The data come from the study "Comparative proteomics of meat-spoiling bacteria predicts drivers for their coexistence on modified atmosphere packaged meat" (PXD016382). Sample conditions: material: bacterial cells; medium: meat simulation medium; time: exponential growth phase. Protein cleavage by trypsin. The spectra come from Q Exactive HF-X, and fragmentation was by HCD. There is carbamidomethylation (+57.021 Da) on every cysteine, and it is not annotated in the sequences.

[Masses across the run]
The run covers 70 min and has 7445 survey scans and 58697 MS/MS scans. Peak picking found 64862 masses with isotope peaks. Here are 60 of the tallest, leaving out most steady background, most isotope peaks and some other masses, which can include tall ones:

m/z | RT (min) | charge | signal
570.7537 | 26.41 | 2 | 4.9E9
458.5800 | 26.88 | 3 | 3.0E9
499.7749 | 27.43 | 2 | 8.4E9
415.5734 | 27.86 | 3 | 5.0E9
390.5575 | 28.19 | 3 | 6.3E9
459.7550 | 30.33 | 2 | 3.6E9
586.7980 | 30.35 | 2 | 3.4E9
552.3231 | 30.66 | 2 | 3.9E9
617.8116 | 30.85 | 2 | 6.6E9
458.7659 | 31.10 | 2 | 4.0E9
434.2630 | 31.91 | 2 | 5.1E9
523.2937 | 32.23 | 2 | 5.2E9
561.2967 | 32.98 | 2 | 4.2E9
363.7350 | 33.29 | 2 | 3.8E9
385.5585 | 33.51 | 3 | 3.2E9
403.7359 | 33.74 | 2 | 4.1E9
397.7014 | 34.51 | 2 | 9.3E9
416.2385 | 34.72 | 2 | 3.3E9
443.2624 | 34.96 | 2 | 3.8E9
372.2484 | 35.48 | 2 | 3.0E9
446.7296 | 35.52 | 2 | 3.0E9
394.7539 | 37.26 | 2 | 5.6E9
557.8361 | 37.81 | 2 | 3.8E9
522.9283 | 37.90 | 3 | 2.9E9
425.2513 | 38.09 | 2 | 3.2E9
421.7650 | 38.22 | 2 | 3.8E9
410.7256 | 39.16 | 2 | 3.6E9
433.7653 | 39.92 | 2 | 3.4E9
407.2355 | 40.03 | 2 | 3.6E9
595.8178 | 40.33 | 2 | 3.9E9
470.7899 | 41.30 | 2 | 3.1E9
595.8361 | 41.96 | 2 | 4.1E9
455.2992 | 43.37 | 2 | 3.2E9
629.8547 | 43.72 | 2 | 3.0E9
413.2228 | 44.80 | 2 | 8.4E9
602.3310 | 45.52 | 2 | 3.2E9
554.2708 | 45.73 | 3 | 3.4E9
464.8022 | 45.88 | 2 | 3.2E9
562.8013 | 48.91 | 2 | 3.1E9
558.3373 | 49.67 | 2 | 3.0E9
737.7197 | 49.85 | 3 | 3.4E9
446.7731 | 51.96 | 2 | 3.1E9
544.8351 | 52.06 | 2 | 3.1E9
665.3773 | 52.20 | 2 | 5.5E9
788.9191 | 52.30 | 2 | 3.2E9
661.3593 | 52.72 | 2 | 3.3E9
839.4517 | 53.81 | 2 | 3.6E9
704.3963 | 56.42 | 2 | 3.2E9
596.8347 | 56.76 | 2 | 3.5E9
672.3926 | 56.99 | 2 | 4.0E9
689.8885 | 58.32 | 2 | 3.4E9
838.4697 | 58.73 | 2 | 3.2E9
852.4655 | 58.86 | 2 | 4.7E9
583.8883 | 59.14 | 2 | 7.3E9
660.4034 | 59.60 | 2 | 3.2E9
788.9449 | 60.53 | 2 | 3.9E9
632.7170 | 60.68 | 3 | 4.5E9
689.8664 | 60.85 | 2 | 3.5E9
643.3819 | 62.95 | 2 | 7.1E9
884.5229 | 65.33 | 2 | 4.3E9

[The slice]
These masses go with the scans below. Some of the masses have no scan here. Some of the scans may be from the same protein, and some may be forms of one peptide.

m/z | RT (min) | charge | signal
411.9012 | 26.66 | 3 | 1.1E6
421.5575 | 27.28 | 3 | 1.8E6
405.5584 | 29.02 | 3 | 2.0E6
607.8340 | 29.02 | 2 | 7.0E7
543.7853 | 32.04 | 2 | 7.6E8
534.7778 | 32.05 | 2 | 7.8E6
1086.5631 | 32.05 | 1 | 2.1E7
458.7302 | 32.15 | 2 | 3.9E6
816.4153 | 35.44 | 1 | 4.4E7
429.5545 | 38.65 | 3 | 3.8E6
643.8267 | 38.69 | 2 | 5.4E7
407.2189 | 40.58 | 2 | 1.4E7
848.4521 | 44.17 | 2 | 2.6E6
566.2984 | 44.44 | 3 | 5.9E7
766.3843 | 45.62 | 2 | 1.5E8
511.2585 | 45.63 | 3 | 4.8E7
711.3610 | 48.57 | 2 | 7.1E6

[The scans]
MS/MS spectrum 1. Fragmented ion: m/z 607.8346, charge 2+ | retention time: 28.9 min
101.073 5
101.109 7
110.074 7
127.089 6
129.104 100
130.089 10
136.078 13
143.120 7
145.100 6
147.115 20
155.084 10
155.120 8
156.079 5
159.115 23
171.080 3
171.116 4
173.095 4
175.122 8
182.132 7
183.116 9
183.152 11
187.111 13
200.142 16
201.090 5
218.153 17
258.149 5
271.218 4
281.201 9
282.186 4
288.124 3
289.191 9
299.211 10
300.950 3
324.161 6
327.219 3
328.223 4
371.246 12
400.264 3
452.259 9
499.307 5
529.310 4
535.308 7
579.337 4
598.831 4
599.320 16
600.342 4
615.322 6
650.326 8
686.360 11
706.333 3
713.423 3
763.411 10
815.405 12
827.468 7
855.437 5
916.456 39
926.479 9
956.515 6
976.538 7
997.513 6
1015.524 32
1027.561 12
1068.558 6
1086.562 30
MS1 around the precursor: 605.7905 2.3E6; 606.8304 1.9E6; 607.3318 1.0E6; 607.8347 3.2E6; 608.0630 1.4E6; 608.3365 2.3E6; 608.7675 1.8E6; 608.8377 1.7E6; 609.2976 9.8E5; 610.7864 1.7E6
Shortlist:
1. KAVTEAYYAAK 0.99
Protein: peptidylprolyl isomerase (BTBSAS_90081, A0A1D2KYS8)
Peak labels:
ion	m/z
y1 +K	147.115
y2 +A	218.153
y3 +A	289.191
y4 +Y	452.259
y5 +Y	615.322
y6 +A	686.360
y7 +E	815.405
y8 +T	916.456
y9 +V	1015.524
y10 +A	1086.562
b2 +KA	200.142
b3 +V	299.211
b4 +T	400.264
b5 +E	529.310
b6 +A	600.342
b7 +Y	763.411
b8 +Y	926.479
b9 +A	997.513
b10 +A	1068.558
y1-18	129.104
y1-17	130.089
b2-18	182.132
b2-17	183.116
b3-18	281.201
b3-17	282.186
a1	101.109
a3	271.218
precursor-18(2+)	598.831
precursor-17(2+)	599.320
int AV-28	143.120
int AV	171.116
int EA-28	173.095
int EA	201.090
immonium Y	136.078

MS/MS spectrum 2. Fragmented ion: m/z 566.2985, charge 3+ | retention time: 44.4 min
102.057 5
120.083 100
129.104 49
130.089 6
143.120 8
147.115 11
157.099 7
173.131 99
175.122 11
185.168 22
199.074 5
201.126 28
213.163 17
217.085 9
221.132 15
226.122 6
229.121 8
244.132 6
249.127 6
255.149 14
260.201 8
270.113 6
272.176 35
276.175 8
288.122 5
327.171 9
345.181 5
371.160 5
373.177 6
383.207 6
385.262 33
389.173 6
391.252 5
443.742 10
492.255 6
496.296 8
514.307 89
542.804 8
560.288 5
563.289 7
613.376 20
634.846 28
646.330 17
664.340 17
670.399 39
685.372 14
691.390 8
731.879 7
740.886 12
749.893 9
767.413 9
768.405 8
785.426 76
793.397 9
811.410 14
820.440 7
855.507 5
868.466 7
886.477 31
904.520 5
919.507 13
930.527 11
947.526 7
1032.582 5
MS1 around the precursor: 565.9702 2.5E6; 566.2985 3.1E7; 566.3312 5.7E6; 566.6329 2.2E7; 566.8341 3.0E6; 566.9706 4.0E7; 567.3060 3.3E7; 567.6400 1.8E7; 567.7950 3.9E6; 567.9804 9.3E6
Shortlist:
1. FKDTATFTN[Deamidated]GVEIPR 0.98
Protein: Aldo/keto reductase (CNY62_03035, A0A1D2L5Q5)
Peak labels:
ion	m/z
y1 +R	175.122
y2 +P	272.176
y3 +I	385.262
y4 +E	514.307
y5 +V	613.376
y6 +G	670.399
y7 +N[Deamidated]	785.426
y8 +T	886.477
y8(2+)	443.742
b2 +FK	276.175
b4 +DT	492.255
b5 +A	563.289
b6 +T	664.340
b7 +F	811.410
y2-17	255.149
y4-18	496.296
y7-18	767.413
y7-17	768.405
y8-18	868.466
b6-18	646.330
b7-18	793.397
int GV-28	129.104
int GV	157.099
int DT-18	199.074
int VE-28	201.126
int DT	217.085
int TF-28	221.132
int VE	229.121
int KD	244.132
int TF	249.127
int DTA-18	270.113
int DTA	288.122
int KDT-18	327.171
int KDT	345.181
int TN[Deamidated]GV	373.177
int DTAT	389.173
immonium E	102.057
immonium F	120.083

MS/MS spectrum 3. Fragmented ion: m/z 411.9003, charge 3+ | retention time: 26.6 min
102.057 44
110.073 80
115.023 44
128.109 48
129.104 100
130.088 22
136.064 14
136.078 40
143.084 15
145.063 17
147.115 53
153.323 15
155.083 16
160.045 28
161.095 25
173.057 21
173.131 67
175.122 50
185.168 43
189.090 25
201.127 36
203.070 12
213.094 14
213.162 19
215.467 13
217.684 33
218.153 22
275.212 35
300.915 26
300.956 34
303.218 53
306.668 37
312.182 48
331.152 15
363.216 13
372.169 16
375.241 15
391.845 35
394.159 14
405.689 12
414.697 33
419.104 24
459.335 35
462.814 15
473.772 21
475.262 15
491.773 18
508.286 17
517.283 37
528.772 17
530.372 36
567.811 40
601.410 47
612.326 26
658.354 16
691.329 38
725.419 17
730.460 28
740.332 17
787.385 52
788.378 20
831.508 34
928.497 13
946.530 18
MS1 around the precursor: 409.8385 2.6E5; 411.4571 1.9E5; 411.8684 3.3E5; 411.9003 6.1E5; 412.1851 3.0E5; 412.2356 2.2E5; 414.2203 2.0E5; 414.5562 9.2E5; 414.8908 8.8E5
Shortlist:
1. VTSDTQ[Deamidated]AAALKK 0.99
Protein: peptidylprolyl isomerase (BTBSAS_90081, A0A1D2KYS8)
Peak labels:
ion	m/z
y1 +K	147.115
y2 +K	275.212
y4 +AL	459.335
y5 +A	530.372
y6 +A	601.410
y7 +Q[Deamidated]	730.460
y8 +T	831.508
y9 +D	946.530
y9(2+)	473.772
y10(2+) +S	517.283
y11(2+) +T	567.811
b2 +VT	201.127
y1-18	129.104
y1-17	130.088
y10-18(2+)	508.286
a2	173.131

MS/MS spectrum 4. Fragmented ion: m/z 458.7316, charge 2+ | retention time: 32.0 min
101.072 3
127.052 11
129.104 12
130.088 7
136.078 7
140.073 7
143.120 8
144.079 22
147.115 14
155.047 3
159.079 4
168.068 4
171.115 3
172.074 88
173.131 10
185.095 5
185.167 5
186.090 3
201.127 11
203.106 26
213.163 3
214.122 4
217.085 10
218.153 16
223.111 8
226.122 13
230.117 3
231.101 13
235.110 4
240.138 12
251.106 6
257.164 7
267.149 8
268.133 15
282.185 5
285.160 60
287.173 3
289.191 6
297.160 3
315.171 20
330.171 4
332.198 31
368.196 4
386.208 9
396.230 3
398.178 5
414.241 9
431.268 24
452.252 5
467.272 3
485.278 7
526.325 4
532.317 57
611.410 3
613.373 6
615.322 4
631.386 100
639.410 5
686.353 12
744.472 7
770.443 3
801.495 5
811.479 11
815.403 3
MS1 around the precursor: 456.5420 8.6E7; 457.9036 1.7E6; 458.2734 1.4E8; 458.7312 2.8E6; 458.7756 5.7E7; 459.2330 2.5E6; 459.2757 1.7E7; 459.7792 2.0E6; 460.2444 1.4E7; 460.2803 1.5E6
Against scan 1, the neutral mass is about 298.21 Da lighter. The peaks in common include scan 1's y1, y2, y3, y4, y5, y6 and y7. Moved by the same mass: that scan's b5 to 231.101 (b2 here).
Shortlist:
1. TEAYYAAK 0.98
Protein: peptidylprolyl isomerase (BTBSAS_90081, A0A1D2KYS8)
Peak labels:
ion	m/z
y1 +K	147.115
y2 +A	218.153
y3 +A	289.191
y4 +Y	452.252
y5 +Y	615.322
y6 +A	686.353
y7 +E	815.403
b2 +TE	231.101
y1-18	129.104
y1-17	130.088
y2-17	201.127
a2	203.106
immonium Y	136.078

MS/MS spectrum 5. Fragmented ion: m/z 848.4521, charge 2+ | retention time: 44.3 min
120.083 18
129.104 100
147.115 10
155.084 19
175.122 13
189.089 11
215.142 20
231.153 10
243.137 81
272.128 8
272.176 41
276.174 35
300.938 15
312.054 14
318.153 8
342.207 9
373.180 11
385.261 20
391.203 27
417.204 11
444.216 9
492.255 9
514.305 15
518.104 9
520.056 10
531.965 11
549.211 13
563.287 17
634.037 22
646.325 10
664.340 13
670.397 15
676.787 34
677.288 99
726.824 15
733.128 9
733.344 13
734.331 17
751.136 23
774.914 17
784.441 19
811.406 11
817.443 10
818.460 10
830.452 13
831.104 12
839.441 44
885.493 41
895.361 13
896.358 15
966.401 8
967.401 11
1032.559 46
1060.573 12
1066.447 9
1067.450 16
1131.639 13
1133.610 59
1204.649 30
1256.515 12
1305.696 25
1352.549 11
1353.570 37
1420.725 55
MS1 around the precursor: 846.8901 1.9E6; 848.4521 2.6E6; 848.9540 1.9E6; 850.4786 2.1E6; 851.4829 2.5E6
Compared with scan 2, the neutral mass is about 0.98 Da lighter. Shared peaks include scan 2's b5, b6, b7, y1, y2, y3, y4 and y6. Shifted by that mass: scan 2's y7 to 784.441, y8 to 885.493.
Shortlist:
1. FKDTATFTNGVEIPR 0.99
Protein: Aldo/keto reductase (CNY62_03035, A0A1D2L5Q5)
Peak labels:
ion	m/z
y1 +R	175.122
y2 +P	272.176
y3 +I	385.261
y4 +E	514.305
y6 +GV	670.397
y7 +N	784.441
y8 +T	885.493
y9 +F	1032.559
y10 +T	1133.610
y11 +A	1204.649
y12 +T	1305.696
y13 +D	1420.725
y14(2+) +K	774.914
b2 +FK	276.174
b3 +D	391.203
b4 +T	492.255
b5 +A	563.287
b6 +T	664.340
b7 +F	811.406
b6-18	646.325
precursor-18(2+)	839.441
int EI-28	215.142
int EI	243.137
int VEI	342.207
immonium F	120.083

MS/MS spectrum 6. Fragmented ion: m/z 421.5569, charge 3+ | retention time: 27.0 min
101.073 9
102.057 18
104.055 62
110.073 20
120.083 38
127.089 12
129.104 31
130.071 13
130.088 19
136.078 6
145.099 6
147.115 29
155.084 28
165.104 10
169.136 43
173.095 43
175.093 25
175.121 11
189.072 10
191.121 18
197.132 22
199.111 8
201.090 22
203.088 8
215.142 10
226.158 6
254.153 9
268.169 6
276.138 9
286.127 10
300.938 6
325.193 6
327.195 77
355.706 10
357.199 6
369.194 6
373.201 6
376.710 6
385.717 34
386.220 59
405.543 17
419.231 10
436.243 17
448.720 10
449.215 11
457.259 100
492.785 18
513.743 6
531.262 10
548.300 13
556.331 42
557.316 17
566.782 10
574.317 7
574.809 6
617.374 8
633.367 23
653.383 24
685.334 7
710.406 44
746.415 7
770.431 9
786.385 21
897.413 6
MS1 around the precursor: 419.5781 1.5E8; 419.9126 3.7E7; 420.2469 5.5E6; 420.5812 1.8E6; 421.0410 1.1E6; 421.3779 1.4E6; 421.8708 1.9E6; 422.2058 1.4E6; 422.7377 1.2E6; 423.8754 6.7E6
Shortlist: none found

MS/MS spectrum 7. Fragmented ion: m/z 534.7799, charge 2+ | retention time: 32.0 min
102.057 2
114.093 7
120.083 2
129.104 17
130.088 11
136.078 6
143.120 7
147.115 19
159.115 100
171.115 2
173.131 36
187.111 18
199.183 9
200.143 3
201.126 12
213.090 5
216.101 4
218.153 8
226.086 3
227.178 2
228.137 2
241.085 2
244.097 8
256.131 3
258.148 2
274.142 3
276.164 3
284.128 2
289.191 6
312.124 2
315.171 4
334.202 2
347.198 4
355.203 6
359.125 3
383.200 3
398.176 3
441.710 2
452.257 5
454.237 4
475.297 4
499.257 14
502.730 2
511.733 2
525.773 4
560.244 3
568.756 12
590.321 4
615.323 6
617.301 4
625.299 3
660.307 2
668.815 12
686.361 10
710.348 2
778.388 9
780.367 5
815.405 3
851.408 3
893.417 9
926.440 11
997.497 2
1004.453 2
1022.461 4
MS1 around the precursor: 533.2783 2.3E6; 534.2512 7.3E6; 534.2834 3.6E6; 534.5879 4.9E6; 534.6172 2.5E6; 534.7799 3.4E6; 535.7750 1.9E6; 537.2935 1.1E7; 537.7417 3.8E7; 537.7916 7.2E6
Compared with scan 1, the neutral mass is about 146.11 Da lighter. The peaks in common include that scan's y1, y2, y3, y4, y5, y6 and y7. Moved by the same mass: that scan's b5 to 383.200 (b4 here), b6 to 454.237 (b5 here), b7 to 617.301 (b6 here), b8 to 780.367 (b7 here), b9 to 851.408 (b8 here).
Shortlist:
1. AVT[Dehydrated]EAYYAAK 0.85
Protein: peptidylprolyl isomerase (BTBSAS_90081, A0A1D2KYS8)
Peak labels:
ion	m/z
y1 +K	147.115
y2 +A	218.153
y3 +A	289.191
y4 +Y	452.257
y5 +Y	615.323
y6 +A	686.361
y7 +E	815.405
y9(2+) +VT[Dehydrated]	499.257
b2 +AV	171.115
b4 +T[Dehydrated]E	383.200
b5 +A	454.237
b6 +Y	617.301
b7 +Y	780.367
b8 +A	851.408
y1-18	129.104
y1-17	130.088
y2-18	200.143
y2-17	201.126
a2	143.120
a4	355.203
precursor-18(2+)	525.773
int T[Dehydrated]EA	284.128
int AYY	398.176
immonium E	102.057
immonium Y	136.078

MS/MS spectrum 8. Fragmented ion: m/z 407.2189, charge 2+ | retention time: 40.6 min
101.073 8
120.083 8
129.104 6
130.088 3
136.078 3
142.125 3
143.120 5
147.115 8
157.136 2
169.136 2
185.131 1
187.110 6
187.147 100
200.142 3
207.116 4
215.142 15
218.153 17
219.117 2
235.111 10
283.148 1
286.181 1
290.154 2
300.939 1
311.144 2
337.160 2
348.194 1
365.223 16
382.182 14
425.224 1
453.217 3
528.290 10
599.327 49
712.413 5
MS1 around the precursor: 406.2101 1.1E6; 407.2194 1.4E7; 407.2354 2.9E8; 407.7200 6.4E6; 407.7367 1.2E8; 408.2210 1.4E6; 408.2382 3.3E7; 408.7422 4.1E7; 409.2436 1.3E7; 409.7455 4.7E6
Shortlist: unknown

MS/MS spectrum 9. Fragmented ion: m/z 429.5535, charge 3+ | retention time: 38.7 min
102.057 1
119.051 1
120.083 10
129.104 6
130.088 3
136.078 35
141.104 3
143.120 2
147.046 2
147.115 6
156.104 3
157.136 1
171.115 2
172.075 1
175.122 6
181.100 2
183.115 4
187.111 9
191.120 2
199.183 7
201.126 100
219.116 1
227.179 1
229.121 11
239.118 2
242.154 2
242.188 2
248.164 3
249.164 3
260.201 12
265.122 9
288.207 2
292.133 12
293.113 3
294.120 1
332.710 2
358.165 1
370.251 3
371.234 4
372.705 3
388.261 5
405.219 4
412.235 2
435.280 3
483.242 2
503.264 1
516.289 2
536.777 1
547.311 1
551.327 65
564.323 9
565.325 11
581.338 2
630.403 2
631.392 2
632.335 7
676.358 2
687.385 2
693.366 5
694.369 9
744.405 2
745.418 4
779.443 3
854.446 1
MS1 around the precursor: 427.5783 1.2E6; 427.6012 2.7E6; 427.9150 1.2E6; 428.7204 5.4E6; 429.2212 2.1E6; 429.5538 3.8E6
Shortlist:
1. DVFAAYKEDTK 0.90
Protein: peptidylprolyl isomerase (BTBSAS_90081, A0A1D2KYS8)
Peak labels:
ion	m/z
y1 +K	147.115
y2 +T	248.164
y9(2+)	536.777
y1-17	130.088
a2	187.111
immonium F	120.083
immonium Y	136.078

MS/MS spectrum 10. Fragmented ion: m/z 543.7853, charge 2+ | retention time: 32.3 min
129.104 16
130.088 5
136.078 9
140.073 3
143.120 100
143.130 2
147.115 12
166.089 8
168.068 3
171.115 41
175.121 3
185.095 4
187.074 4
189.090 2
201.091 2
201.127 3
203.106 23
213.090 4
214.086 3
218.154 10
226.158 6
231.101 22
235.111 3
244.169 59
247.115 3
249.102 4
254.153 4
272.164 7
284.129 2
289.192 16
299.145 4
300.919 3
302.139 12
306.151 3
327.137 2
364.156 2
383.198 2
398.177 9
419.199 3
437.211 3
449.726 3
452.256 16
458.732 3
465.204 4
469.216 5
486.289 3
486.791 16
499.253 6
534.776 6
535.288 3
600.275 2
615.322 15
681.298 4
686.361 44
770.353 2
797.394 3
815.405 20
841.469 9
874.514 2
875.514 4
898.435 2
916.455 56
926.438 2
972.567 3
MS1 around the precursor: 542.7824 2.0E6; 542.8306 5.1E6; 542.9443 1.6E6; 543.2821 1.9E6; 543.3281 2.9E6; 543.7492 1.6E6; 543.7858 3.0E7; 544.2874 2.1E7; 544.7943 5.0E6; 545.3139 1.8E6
Relative to scan 7, the neutral mass is about 18.01 Da heavier. Shared peaks include scan 7's b2, y1, y2, y3, y4, y5, y6 and y7.
Shortlist:
1. AVTEAYYAAK 0.99
Protein: peptidylprolyl isomerase (BTBSAS_90081, A0A1D2KYS8)
Peak labels:
ion	m/z
y1 +K	147.115
y2 +A	218.154
y3 +A	289.192
y4 +Y	452.256
y5 +Y	615.322
y6 +A	686.361
y7 +E	815.405
y8 +T	916.455
y8(2+)	458.732
b2 +AV	171.115
b3 +T	272.164
y1-18	129.104
y1-17	130.088
y2-17	201.127
y7-18	797.394
y8-18(2+)	449.726
b3-18	254.153
b4-18	383.198
a2	143.120
a3	244.169
precursor-18(2+)	534.776
int EA	201.091
int TE-28	203.106
int TE-18	213.090
int TE	231.101
int AY	235.111
int TEA-18	284.129
int YY-28	299.145
int TEA	302.139
int YAA	306.151
int YY	327.137
int EAY	364.156
int AYY	398.177
int TEAY	465.204
int AYYA	469.216
immonium Y	136.078

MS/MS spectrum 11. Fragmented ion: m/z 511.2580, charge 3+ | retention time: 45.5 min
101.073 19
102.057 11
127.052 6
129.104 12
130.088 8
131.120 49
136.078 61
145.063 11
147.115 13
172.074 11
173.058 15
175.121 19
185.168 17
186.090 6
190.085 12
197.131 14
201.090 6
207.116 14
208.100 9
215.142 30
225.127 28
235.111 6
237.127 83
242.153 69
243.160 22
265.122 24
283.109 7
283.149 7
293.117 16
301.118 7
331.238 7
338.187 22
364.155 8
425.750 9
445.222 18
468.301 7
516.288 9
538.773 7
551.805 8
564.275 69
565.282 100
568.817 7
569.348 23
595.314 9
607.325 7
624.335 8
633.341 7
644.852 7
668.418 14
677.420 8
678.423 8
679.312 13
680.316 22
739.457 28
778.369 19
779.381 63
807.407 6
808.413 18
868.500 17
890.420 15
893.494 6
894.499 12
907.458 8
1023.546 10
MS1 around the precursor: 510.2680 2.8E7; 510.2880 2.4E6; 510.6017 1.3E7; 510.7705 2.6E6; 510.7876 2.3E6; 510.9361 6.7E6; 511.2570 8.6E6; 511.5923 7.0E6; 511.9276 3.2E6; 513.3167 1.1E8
Shortlist:
1. DGQEAYEAVTHALK 0.99
Protein: Aldo/keto reductase (CNY62_03035, A0A1D2L5Q5)
Peak labels:
ion	m/z
y1 +K	147.115
y3 +AL	331.238
y4 +H	468.301
y5 +T	569.348
y6 +V	668.418
y7 +A	739.457
y8 +E	868.500
y9(2+) +Y	516.288
y10(2+) +A	551.805
b2 +DG	173.058
b3 +Q	301.118
y1-18	129.104
y1-17	130.088
y8-18(2+)	425.750
y11-18(2+)	607.325
b3-18	283.109
a2	145.063
int VTH	338.187
int EAY	364.155
immonium Q	101.073
immonium E	102.057
immonium Y	136.078

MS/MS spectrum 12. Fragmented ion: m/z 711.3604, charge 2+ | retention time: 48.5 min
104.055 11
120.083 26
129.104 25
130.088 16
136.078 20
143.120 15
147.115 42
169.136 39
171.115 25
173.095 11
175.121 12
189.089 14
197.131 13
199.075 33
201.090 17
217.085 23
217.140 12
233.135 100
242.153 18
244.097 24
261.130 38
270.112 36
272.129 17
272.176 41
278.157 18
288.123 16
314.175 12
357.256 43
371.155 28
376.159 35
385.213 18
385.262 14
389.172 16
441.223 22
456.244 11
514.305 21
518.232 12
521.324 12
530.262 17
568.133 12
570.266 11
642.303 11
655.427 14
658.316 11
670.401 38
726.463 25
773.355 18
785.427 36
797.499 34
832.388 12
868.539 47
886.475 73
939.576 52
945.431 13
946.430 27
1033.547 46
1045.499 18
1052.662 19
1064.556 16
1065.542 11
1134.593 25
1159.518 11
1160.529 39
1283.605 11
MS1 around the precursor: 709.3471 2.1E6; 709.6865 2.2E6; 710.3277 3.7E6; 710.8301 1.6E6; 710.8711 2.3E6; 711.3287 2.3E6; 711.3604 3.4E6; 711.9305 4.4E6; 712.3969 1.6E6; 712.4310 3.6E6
Against scan 2, the neutral mass is about 275.17 Da lighter. Recurring here: scan 2's y1, y2, y3, y4, y6, y7 and y8. Moved by the same mass: scan 2's b4 to 217.085 (b2 here), b5 to 288.123 (b3 here), b6 to 389.172 (b4 here).
Shortlist:
1. DTATFTN[Deamidated]GVEIPR 0.99
Protein: Aldo/keto reductase (CNY62_03035, A0A1D2L5Q5)
Peak labels:
ion	m/z
y1 +R	175.121
y2 +P	272.176
y3 +I	385.262
y4 +E	514.305
y6 +GV	670.401
y7 +N[Deamidated]	785.427
y8 +T	886.475
y9 +F	1033.547
y10 +T	1134.593
b2 +DT	217.085
b3 +A	288.123
b4 +T	389.172
b2-18	199.075
b3-18	270.112
b5-18	518.232
a2	189.089
int N[Deamidated]GV	272.129
immonium F	120.083

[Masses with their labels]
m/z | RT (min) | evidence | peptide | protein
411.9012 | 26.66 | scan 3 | VTSDTQ[Deamidated]AAALKK | peptidylprolyl isomerase (A0A1D2KYS8)
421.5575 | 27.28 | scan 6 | no label | -
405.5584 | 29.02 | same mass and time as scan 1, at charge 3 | KAVTEAYYAAK | peptidylprolyl isomerase (A0A1D2KYS8)
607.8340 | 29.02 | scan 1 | KAVTEAYYAAK | peptidylprolyl isomerase (A0A1D2KYS8)
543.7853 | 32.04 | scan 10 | AVTEAYYAAK | peptidylprolyl isomerase (A0A1D2KYS8)
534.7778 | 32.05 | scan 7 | AVT[Dehydrated]EAYYAAK | peptidylprolyl isomerase (A0A1D2KYS8)
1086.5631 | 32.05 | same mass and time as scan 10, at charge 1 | AVTEAYYAAK | peptidylprolyl isomerase (A0A1D2KYS8)
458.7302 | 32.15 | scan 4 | TEAYYAAK | peptidylprolyl isomerase (A0A1D2KYS8)
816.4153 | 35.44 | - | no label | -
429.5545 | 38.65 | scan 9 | DVFAAYKEDTK | peptidylprolyl isomerase (A0A1D2KYS8)
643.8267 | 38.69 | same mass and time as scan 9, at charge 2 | DVFAAYKEDTK | peptidylprolyl isomerase (A0A1D2KYS8)
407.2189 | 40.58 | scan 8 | no label | -
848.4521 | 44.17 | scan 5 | FKDTATFTNGVEIPR | Aldo/keto reductase (A0A1D2L5Q5)
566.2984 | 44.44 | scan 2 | FKDTATFTN[Deamidated]GVEIPR | Aldo/keto reductase (A0A1D2L5Q5)
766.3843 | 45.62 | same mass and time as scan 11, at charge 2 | DGQEAYEAVTHALK | Aldo/keto reductase (A0A1D2L5Q5)
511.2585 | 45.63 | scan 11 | DGQEAYEAVTHALK | Aldo/keto reductase (A0A1D2L5Q5)
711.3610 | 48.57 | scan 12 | DTATFTN[Deamidated]GVEIPR | Aldo/keto reductase (A0A1D2L5Q5)

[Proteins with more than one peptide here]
- Scans 1, 3, 4, 7, 9 and 10: 5 peptides of peptidylprolyl isomerase (BTBSAS_90081, A0A1D2KYS8). These scans cover residues 254-276 and 292-302 of its 305 residues.
- Scans 2, 5, 11 and 12: 3 peptides of Aldo/keto reductase (CNY62_03035, A0A1D2L5Q5). These scans cover residues 3-17 and 27-40 of its 274 residues.